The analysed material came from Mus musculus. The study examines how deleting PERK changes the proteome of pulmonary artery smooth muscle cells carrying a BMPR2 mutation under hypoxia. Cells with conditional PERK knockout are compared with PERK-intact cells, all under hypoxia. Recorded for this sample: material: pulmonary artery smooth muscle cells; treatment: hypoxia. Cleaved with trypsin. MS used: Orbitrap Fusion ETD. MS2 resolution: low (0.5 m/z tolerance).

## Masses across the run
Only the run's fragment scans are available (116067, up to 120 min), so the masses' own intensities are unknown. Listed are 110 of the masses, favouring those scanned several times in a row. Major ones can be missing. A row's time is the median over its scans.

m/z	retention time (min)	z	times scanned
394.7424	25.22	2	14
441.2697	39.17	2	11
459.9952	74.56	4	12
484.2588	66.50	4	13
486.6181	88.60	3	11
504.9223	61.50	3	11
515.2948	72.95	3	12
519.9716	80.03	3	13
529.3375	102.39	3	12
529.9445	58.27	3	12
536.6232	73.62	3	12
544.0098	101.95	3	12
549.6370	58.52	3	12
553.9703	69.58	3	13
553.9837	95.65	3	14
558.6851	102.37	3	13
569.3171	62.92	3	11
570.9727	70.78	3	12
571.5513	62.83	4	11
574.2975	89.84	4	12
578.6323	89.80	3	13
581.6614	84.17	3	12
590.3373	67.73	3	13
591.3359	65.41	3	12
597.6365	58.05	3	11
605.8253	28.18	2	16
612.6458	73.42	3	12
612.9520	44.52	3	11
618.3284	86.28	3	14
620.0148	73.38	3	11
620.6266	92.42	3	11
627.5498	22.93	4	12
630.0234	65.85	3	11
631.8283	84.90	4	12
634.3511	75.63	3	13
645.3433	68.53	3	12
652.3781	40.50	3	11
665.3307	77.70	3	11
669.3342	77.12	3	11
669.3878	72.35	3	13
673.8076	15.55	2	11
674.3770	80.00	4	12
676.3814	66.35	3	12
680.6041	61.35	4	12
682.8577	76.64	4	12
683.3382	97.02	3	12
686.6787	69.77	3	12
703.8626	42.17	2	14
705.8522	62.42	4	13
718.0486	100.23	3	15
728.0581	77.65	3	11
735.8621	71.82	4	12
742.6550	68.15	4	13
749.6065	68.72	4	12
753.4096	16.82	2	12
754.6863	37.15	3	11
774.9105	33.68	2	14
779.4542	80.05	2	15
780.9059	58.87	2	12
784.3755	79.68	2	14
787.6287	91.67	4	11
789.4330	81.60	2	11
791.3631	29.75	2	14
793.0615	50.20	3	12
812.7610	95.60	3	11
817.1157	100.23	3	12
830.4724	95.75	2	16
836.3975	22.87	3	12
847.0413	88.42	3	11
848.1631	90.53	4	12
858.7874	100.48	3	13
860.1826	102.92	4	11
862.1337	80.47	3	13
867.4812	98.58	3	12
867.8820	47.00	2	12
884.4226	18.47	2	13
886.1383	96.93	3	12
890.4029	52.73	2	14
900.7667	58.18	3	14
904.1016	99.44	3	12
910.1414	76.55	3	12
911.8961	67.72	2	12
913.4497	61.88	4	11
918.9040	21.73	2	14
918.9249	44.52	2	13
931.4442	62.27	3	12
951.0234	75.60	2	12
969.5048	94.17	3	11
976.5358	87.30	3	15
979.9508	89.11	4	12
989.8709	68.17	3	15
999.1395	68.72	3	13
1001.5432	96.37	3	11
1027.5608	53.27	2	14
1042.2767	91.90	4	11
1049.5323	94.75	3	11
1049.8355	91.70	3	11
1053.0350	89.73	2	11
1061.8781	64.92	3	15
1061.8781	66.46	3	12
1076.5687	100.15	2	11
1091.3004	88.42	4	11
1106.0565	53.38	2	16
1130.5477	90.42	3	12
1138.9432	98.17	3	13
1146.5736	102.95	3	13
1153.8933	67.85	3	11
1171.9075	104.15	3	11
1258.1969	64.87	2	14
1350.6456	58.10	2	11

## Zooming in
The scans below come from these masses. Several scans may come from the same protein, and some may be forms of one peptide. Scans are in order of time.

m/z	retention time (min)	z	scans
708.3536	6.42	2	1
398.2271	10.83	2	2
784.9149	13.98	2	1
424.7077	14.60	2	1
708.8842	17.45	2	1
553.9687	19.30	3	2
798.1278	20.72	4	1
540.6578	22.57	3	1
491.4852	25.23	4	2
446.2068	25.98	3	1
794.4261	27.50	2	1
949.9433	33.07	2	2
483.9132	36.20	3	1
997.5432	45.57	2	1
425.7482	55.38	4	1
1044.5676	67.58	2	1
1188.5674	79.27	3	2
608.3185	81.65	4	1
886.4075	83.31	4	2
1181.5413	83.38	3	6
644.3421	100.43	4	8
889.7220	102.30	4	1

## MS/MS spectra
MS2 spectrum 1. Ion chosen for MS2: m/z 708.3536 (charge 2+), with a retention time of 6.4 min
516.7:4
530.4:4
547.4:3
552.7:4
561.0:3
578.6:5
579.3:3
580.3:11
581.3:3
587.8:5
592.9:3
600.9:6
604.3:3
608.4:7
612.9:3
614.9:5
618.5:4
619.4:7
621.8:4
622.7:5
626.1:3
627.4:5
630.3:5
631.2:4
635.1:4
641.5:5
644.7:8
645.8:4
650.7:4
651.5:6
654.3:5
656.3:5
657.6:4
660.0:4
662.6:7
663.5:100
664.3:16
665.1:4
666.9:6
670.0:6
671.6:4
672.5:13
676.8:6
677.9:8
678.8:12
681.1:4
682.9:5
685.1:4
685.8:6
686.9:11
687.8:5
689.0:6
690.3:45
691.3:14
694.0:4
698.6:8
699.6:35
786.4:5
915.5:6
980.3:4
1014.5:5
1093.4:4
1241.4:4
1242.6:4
Call: SRQEEQGAQVQR
Confidence: good, 90%
Peak assignments: precursor-H2O++ 699.6 | y8 915.5 | y7 786.4 | b9 1014.5 | b5 630.3 | y4 530.4 | b11 1241.4

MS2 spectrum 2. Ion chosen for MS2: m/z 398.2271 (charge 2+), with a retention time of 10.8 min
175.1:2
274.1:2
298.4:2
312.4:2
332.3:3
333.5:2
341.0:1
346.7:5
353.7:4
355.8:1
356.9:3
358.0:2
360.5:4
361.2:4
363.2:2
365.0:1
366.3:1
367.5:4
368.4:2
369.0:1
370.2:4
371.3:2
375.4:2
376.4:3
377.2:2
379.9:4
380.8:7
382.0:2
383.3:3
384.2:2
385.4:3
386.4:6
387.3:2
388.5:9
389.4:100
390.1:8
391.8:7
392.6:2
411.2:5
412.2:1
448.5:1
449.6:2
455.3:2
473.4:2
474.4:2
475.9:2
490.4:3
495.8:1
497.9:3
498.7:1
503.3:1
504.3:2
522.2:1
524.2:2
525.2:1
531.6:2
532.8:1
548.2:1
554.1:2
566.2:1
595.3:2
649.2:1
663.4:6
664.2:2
Call: EAALHVR
Confidence: firm, 99%
Peak assignments: precursor-H2O++ 389.4 | y3 411.2 | y4 524.2 | b5-H2O 504.3 | y3 13C 412.2

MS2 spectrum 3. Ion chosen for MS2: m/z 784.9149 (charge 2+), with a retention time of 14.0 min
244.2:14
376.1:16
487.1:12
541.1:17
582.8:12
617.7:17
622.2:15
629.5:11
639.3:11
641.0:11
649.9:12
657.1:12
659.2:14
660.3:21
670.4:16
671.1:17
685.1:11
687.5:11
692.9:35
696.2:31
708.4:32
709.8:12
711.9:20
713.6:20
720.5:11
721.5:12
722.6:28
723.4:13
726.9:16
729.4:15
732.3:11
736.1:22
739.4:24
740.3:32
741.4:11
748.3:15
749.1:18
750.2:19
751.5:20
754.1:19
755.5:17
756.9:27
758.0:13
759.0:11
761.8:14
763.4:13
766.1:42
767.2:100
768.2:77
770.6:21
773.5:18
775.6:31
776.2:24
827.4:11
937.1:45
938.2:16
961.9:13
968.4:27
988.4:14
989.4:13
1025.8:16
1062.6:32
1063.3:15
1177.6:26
Call: LAHMKDTLGQAQQK
Confidence: good, 90%
Peak assignments: y12++ 692.9 | b6 696.2 | precursor-H2O++ 775.6 | y6 659.2 | y9 988.4

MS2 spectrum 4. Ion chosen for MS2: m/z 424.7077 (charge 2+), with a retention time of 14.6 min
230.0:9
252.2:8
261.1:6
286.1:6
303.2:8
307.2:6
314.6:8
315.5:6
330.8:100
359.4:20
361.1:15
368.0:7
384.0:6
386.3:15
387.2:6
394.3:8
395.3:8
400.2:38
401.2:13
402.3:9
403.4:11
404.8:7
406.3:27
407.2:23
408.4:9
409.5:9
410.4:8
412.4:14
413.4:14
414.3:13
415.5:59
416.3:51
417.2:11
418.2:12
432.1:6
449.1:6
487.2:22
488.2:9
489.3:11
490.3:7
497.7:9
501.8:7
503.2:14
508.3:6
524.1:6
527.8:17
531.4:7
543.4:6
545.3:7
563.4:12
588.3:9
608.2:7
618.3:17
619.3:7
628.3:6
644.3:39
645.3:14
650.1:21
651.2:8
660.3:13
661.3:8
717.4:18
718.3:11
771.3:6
Call: MGPYPQR
Confidence: fair, 80%
Peak assignments: y5++ 330.8 | precursor-H2O++ 415.5 | y3 400.2 | y6++ 359.4 | y6 717.4 | y5 660.3 | y3 13C 401.2 | y4 563.4 | y2 303.2 | y4-H2O 545.3 | b4 449.1

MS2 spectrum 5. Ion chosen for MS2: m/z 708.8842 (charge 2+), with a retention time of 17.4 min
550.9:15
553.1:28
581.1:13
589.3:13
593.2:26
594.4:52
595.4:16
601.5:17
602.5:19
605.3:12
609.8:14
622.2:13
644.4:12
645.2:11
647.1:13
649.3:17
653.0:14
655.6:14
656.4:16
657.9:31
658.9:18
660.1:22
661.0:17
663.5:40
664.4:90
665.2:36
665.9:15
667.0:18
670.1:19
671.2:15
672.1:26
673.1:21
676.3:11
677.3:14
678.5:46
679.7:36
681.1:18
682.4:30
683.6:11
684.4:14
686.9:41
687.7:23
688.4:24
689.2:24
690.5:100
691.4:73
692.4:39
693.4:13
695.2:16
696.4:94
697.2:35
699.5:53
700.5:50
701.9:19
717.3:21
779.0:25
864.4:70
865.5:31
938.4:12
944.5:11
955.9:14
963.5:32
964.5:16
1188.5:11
Call: TQSHVFKTELAR
Confidence: firm, 99%
Peak assignments: y7 864.4 | precursor-H2O++ 699.5 | y10++ 594.4 | y8 963.5 | y7 13C 865.5 | b5 553.1 | y6 717.3 | y8 13C 964.5 | y9++ 550.9 | y5 589.3

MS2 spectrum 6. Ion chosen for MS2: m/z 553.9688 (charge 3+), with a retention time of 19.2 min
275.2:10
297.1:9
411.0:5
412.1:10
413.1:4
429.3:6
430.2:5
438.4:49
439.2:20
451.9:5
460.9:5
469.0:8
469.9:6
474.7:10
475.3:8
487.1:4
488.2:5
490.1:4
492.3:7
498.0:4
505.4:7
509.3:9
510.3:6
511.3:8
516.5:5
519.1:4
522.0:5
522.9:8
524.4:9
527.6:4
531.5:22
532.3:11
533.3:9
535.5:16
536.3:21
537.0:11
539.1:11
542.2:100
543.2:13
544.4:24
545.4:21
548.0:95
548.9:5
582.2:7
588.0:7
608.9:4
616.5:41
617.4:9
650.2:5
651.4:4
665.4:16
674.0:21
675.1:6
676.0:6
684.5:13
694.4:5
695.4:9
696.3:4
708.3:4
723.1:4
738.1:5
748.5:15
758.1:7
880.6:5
Call: EDLASIQTSKASPGKK
Confidence: firm, 98%
Peak assignments: precursor-H2O+++ 548.0 | y12++ or b12++ 616.5 | b15-H2O++ 748.5 | b14-H2O++ 684.5 | y2 275.2

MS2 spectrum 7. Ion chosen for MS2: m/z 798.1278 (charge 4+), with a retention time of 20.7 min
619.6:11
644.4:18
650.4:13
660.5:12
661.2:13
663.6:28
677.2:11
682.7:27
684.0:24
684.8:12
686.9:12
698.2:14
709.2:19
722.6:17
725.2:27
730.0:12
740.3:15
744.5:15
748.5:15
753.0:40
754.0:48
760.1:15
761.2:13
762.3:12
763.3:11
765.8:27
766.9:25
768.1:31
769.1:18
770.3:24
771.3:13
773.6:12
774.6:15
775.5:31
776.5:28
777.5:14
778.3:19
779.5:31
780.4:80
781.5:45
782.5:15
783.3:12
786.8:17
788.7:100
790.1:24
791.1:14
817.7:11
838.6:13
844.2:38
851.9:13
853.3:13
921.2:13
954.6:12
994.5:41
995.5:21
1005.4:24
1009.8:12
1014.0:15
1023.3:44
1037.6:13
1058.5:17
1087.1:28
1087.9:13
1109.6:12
Call: APC[Carbamidomethyl]VSESQSAGAGPANAATQGKEGPYSEPSKR
Confidence: good, 90%
Peak assignments: y20++ 1023.3 | y19++ 994.5 | y22++ 1087.1 | y21++ 1058.5

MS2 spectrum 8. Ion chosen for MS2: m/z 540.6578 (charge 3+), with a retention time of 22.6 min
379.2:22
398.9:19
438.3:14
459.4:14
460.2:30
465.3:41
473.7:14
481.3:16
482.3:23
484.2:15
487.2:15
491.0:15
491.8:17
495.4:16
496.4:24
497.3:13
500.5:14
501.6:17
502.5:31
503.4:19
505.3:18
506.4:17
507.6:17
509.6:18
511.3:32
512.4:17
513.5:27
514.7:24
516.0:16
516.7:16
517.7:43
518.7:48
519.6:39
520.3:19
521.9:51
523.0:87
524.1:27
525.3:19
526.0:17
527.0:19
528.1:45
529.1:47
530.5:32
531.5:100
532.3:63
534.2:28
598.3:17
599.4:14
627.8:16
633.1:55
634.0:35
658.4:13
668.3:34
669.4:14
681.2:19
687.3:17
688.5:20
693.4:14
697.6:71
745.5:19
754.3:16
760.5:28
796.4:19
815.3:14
Call: ILKKDIIQGEHLGR
Confidence: firm, 99%
Peak assignments: y12++ 697.6 | y6 668.3 | y4 482.3 | y7++ 398.9 | y7 796.4 | b9++ 505.3 | b5 598.3 | y6 13C 669.4

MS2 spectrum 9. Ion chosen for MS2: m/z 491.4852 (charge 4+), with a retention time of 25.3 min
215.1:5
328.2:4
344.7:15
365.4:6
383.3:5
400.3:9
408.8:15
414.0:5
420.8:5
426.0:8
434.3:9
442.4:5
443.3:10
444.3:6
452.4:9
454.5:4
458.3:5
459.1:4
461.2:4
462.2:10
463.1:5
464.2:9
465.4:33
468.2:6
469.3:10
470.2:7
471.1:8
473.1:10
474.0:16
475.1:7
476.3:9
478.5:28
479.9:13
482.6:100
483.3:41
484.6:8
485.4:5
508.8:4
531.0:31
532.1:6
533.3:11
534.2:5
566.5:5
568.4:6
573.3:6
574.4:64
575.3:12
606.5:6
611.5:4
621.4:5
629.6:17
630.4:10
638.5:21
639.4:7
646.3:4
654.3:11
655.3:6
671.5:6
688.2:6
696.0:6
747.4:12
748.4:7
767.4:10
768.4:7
Call: NKSNEDQSMGNWQIRR
Confidence: good, 90%
Peak assignments: y9++ or y14+++ 574.4 | y7++ 465.4 | y8++ 531.0 | y10++ 638.5 | y10-H2O++ 629.6 | b7++ 408.8 | b6++ 344.7 | b8-H2O++ 443.3 | b8++ 452.4 | b5 573.3 | b6 688.2 | a2 215.1

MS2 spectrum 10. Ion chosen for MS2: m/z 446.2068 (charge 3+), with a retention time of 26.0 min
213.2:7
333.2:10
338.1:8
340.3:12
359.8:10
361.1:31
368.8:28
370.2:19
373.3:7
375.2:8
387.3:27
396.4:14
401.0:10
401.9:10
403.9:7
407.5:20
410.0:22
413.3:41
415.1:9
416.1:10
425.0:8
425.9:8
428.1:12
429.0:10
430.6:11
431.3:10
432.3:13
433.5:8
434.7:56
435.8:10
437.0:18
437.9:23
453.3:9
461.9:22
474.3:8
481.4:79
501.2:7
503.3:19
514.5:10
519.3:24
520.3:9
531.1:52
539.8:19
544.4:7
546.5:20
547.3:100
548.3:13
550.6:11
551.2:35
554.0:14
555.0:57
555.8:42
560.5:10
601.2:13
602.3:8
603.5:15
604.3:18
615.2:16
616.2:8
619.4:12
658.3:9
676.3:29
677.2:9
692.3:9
Call: AQNTWGC[Carbamidomethyl]GSSLR
Confidence: good, 90%
Peak assignments: y7++ 368.8 | y5 519.3 | y8++ 461.9 | b5 601.2 | y6++ 340.3 | b6 658.3 | y5 13C 520.3 | b4 415.1 | y3 375.2 | y5-H2O 501.2

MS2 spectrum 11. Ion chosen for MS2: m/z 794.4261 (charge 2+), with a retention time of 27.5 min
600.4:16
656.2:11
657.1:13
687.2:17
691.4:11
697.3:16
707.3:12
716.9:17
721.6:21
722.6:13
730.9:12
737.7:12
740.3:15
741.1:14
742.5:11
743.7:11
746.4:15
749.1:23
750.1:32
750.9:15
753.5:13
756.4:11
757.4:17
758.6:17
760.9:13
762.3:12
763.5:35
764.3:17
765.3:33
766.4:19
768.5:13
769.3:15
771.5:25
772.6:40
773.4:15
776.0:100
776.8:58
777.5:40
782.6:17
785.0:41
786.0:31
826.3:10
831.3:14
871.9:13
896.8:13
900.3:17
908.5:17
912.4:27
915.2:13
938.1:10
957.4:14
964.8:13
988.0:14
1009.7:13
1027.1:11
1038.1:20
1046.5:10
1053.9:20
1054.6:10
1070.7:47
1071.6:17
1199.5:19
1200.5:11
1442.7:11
Call: KVRPSEEMIELEK
Confidence: firm, 98%
Peak assignments: b9 1070.7 | precursor-H2O++ 785.0 | b10 1199.5 | b9 13C 1071.6 | b6 697.3 | b8 957.4 | y6 762.3 | b10 13C 1200.5 | y12-NH3 1442.7 | b7 826.3

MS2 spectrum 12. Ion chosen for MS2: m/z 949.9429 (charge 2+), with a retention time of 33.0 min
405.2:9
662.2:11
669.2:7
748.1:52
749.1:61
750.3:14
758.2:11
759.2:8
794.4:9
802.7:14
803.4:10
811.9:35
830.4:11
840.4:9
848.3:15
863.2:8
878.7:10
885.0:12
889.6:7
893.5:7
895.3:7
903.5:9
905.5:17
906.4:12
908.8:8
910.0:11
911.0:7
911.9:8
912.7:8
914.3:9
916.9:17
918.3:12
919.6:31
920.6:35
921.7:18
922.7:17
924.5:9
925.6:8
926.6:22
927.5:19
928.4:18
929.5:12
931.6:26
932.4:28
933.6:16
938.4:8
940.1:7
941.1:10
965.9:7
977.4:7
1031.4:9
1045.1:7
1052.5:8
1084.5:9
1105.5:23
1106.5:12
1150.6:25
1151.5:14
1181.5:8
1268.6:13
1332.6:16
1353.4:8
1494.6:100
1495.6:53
Call: LYQPEYQEVSTEEQR
Confidence: firm, 99%
Peak assignments: y12 1494.6 | y6 749.1 | y12 13C 1495.6 | y12++ 748.1 | y13++ 811.9 | b9 1150.6 | y9 1105.5 | b7-NH3 905.5 | y7 848.3 | b9 13C 1151.5 | y6 13C 750.3 | y10 1268.6 | y9 13C 1106.5 | b7-NH3 13C 906.4 | y5 662.2 | y7-H2O 830.4 | precursor-H2O++ 941.1 | b6 794.4 | b3 405.2 | y14++ 893.5 | y8 977.4

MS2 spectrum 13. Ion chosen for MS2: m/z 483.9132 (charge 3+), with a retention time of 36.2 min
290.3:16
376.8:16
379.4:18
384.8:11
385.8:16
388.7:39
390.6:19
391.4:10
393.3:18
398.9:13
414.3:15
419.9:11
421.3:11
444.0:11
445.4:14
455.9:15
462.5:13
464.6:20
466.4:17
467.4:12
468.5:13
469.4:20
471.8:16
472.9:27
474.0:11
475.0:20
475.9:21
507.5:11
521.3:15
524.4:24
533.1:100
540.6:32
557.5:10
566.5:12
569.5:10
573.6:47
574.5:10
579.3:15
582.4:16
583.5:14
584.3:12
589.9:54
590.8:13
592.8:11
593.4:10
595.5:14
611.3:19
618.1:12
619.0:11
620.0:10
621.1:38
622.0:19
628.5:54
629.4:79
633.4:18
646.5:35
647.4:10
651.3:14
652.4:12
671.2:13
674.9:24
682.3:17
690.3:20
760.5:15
Call: TGLLQSMEAEKDK
Confidence: good, 95%
Peak assignments: y9++ 533.1 | y10++ 589.9 | y11++ 646.5 | y12++ 674.9 | y8++ 469.4 | b9++ 466.4

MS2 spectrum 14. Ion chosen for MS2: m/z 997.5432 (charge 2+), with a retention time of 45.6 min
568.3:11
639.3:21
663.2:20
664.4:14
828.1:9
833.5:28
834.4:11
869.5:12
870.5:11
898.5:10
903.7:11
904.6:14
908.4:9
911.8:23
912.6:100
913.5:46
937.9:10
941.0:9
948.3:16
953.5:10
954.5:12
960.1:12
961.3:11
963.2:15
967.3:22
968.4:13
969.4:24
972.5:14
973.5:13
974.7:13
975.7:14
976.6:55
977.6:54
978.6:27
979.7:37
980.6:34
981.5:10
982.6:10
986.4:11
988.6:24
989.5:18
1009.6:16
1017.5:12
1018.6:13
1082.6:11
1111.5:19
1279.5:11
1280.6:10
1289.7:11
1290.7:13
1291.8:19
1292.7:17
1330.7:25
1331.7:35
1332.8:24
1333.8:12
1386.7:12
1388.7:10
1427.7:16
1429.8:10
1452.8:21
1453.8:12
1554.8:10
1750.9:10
Call: unidentified

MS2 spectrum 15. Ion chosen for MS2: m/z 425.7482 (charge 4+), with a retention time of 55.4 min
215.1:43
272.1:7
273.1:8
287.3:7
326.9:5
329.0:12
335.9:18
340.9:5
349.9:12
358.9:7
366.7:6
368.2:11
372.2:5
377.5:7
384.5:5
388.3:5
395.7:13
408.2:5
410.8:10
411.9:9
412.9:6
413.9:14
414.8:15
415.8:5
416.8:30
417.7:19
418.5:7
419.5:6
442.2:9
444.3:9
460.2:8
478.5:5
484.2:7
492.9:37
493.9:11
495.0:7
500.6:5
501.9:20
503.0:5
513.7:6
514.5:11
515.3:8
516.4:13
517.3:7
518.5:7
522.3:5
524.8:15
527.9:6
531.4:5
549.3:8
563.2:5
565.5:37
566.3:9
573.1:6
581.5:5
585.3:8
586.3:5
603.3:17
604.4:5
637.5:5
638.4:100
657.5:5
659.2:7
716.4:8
Call: IRIDSLSAQLSQLQK
Confidence: firm, 99%
Peak assignments: b9++ 492.9 | y9++ 501.9 | y5 603.3 | y7-H2O++ 413.9 | y4 516.4 | b6++ 349.9 | b10++ or y10-H2O++ 549.3 | y6 716.4 | y3 388.3 | y5 13C 604.4

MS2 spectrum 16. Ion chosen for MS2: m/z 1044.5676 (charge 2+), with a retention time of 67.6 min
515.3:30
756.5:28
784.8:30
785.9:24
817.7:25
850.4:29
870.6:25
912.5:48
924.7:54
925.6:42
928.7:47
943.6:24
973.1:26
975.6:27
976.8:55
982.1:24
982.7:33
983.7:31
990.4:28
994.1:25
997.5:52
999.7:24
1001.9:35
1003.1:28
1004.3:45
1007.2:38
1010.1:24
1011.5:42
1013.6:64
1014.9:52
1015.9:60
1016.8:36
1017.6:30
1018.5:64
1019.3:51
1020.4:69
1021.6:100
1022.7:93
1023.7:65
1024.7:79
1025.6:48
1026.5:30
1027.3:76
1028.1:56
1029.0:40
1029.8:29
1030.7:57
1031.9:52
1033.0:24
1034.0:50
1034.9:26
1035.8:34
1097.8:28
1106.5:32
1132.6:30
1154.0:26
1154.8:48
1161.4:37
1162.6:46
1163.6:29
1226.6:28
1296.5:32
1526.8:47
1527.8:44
Call: TMTEVGGSVEDLILKGPITK
Confidence: good, 90%
Peak assignments: y18++ 928.7 | y15 1526.8 | y15 13C 1527.8 | precursor-H2O++ 1035.8 | y9 982.7 | b11 1106.5 | y5 515.3 | y10 1097.8 | y7 756.5 | y11 1226.6 | y19++ 994.1

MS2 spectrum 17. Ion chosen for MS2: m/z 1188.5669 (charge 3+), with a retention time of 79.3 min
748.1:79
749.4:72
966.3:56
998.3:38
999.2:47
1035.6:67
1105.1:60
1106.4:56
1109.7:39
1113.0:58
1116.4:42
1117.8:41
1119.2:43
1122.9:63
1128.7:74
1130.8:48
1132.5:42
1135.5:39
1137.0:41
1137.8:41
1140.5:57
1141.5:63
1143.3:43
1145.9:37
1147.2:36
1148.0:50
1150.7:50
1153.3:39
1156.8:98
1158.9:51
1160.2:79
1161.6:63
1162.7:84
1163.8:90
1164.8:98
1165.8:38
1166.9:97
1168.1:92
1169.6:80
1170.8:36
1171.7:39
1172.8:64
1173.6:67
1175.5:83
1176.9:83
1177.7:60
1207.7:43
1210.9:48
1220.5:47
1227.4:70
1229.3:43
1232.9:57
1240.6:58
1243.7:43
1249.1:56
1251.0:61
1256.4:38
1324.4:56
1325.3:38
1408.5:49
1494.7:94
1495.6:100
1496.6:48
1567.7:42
Call: AANSLEAFIFETQDKLYQPEYQEVSTEEQR
Confidence: tentative, 60%
Peak assignments: y12 13C 1495.6 | y12 1494.7 | y6 749.4 | b18++ 1035.6 | y21++ 1324.4 | y18++ 1135.5

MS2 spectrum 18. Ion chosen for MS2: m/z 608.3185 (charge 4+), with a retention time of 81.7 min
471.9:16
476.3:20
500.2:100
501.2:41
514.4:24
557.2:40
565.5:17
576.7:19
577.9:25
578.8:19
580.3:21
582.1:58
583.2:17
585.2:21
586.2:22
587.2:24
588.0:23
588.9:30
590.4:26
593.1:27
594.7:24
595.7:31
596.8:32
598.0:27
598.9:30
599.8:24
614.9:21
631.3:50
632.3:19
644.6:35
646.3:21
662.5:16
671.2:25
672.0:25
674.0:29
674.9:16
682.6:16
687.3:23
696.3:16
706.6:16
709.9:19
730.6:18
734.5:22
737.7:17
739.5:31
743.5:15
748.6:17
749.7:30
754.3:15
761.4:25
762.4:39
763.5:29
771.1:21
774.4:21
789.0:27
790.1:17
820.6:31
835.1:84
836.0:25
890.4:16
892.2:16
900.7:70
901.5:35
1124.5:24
Call: VSNTLESRLDLIAQQMMPEVR
Confidence: firm, 99%
Peak assignments: y4 500.2 | b15++ 835.1 | b16++ 900.7 | y5 631.3 | y4 13C 501.2 | y6 762.4 | b11++ 614.9 | b14++ 771.1 | y5 13C 632.3 | y7 890.4

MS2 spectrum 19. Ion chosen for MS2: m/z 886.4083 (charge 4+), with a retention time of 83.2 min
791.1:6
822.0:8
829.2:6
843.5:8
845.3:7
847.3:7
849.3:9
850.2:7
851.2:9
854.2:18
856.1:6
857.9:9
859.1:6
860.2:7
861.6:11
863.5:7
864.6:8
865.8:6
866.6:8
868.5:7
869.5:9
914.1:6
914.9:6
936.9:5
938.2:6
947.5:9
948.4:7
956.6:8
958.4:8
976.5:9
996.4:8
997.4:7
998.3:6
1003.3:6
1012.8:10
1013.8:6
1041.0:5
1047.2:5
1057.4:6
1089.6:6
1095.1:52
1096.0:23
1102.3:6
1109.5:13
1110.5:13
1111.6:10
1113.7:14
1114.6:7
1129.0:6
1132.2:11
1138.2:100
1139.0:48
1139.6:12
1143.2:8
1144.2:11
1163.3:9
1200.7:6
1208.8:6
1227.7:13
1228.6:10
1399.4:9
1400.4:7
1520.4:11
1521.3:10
Call: EPWDGKDGELPVEDDIDLSDVELDDLEKDEL
Confidence: good, 90%
Peak assignments: b30+++ 1138.2 | b29+++ 1095.1 | y30+++ 1139.0 | b20++ 1113.7 | b22++ 1227.7 | b10-H2O 1109.5 | b27++ 1520.4 | y7 861.6 | b18++ 1012.8 | y8 976.5 | b25++ 1399.4 | b21++ 1163.3 | y8-H2O 958.4 | b9-H2O 996.4 | y7-H2O 843.5 | y9 1089.6 | y21++ 1208.8

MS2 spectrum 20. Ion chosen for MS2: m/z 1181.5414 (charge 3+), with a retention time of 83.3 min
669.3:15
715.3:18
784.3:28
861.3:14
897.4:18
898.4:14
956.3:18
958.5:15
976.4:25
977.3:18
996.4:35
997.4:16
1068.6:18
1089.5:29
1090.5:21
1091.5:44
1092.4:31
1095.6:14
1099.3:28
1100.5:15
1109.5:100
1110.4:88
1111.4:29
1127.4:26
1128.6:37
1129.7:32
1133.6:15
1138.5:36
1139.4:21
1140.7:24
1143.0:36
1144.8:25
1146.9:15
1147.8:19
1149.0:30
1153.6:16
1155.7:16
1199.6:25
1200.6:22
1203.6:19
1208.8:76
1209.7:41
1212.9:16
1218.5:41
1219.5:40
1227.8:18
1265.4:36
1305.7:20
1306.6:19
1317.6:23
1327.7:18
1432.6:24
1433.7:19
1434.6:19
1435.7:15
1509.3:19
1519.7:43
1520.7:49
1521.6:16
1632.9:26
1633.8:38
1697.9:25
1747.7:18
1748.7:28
The same neutral mass as scan 19, at another charge and at about the same time. Shared peaks include scan 19's b22++, b27++, y7, y8, y9 and y21++.
Call: EPWDGKDGELPVEDDIDLSDVELDDLEKDEL
Confidence: good, 90%
Peak assignments: b10-H2O 1109.5 | b10-H2O 13C 1110.4 | y21++ 1208.8 | b27++ 1520.7 | y13 1519.7 | y10 1218.5 | y22++ 1265.4 | b9-H2O 996.4 | y9 1089.5 | b14++ 784.3 | y14 or b29-H2O++ 1632.9 | b10 1127.4 | y8 976.4 | y21-H2O++ 1199.6 | y12 1432.6 | y11 1317.6 | y9 13C 1090.5 | b12-H2O 1305.7 | b13-H2O 1434.6 | y12 13C 1433.7 | y15 1747.7 | b22++ 1227.8 | y8 13C 977.3 | y8-H2O 958.5 | b13-H2O 13C 1435.7 | y7 861.3

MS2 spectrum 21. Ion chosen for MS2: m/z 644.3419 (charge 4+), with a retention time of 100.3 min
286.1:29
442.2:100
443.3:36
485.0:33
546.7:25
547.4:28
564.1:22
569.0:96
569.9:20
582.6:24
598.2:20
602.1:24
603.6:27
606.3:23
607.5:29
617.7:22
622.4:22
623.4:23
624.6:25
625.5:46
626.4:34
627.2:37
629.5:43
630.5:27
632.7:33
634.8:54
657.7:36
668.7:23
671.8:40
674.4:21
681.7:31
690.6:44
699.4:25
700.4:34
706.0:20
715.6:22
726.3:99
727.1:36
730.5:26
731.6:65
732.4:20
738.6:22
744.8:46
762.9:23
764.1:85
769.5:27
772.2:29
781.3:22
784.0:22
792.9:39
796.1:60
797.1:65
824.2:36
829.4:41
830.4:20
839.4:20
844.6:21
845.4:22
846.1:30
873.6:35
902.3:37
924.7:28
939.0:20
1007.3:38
Call: DAVIYPILVEFTREVEEEPGLR
Confidence: firm, 99%
Peak assignments: y4 442.2 | y18+++ 726.3 | y19+++ 764.1 | y12++ 731.6 | y20+++ 797.1 | y13++ 796.1 | y7 829.4 | y17+++ 671.8 | y17++ 1007.3 | y15++ 902.3 | y11++ 657.7 | y4 13C 443.3 | b14++ 824.2 | b15++ 873.6 | y6 700.4 | b12++ 681.7 | b3 286.1 | y10++ 607.5 | y14++ 845.4 | y14+++ 564.1 | y7 13C 830.4

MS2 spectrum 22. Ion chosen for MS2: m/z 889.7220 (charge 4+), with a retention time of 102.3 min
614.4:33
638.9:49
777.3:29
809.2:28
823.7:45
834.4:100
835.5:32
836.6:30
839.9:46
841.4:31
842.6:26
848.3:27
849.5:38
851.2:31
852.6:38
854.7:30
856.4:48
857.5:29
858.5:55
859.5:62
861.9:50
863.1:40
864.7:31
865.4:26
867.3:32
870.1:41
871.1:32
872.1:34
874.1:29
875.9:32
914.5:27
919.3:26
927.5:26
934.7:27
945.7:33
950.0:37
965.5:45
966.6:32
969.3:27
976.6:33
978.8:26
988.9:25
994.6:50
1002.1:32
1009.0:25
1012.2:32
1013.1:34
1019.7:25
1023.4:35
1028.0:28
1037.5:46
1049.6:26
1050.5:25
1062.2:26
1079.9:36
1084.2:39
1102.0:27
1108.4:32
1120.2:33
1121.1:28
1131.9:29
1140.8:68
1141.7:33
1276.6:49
Call: SFSTVPYIVGINKQEFGWIIPTLMGYPLAEGK
Confidence: good, 90%
Peak assignments: y8 834.4 | b20++ 1140.8 | b9 994.6 | y12 1276.6 | y9 965.5 | b19++ 1084.2 | y6 614.4 | y8 13C 835.5 | y9 13C 966.6 | y7 777.3 | b18++ 1028.0 | b17++ 934.7

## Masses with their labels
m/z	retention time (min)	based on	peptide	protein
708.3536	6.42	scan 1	SRQEEQGAQVQR	Calcoco1
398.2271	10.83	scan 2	EAALHVR	Rab34
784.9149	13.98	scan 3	LAHMKDTLGQAQQK	Calcoco1
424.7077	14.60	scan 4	MGPYPQR (uncertain)	Hyou1, if the peptide is right
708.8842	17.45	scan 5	TQSHVFKTELAR	Calcoco1
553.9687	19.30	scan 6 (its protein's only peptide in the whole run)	EDLASIQTSKASPGKK	Rsph10b (rests on one peptide)
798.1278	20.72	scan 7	APC[Carbamidomethyl]VSESQSAGAGPANAATQGKEGPYSEPSKR	Pakap
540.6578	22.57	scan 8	ILKKDIIQGEHLGR	Jak1
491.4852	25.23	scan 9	NKSNEDQSMGNWQIRR	Lmna
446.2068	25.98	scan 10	AQNTWGC[Carbamidomethyl]GSSLR	Lmna
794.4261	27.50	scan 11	KVRPSEEMIELEK	Pakap
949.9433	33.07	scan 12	LYQPEYQEVSTEEQR	Hyou1
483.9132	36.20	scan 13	TGLLQSMEAEKDK	Calcoco1
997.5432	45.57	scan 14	unknown	-
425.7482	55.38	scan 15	IRIDSLSAQLSQLQK	Lmna
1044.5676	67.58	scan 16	TMTEVGGSVEDLILKGPITK	Ctsd
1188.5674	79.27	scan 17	AANSLEAFIFETQDKLYQPEYQEVSTEEQR (uncertain)	Hyou1, if the peptide is right
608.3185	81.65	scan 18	VSNTLESRLDLIAQQMMPEVR	Atp6v1e1
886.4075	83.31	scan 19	EPWDGKDGELPVEDDIDLSDVELDDLEKDEL	Pdia6
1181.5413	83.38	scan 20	EPWDGKDGELPVEDDIDLSDVELDDLEKDEL	Pdia6
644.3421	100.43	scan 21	DAVIYPILVEFTREVEEEPGLR	Hyou1
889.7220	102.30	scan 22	SFSTVPYIVGINKQEFGWIIPTLMGYPLAEGK	Ces1d

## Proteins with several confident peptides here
- Scans 1, 3, 5 and 13: 4 peptides of Calcium-binding and coiled-coil domain-containing protein 1 (Calcoco1, Q8CGU1). These scans cover residues 305-316, 321-334, 413-425 and 445-456 of its 691 residues.
- Scans 7 and 11: 2 peptides of PALM2-AKAP2 fusion protein (Pakap, O54931). These scans cover residues 404-416 and 610-641 of its 1089 residues.
- Scans 9, 10 and 15: 3 peptides of Prelamin-A/C (Lmna, P48678). These scans cover residues 297-311, 456-471 and 516-527 of its 665 residues.
- Scans 12 and 21: 2 peptides of Hypoxia up-regulated protein 1 (Hyou1, Q9JKR6). These scans cover residues 439-460 and 754-768 of its 999 residues. Scans 4 and 17 may belong here too.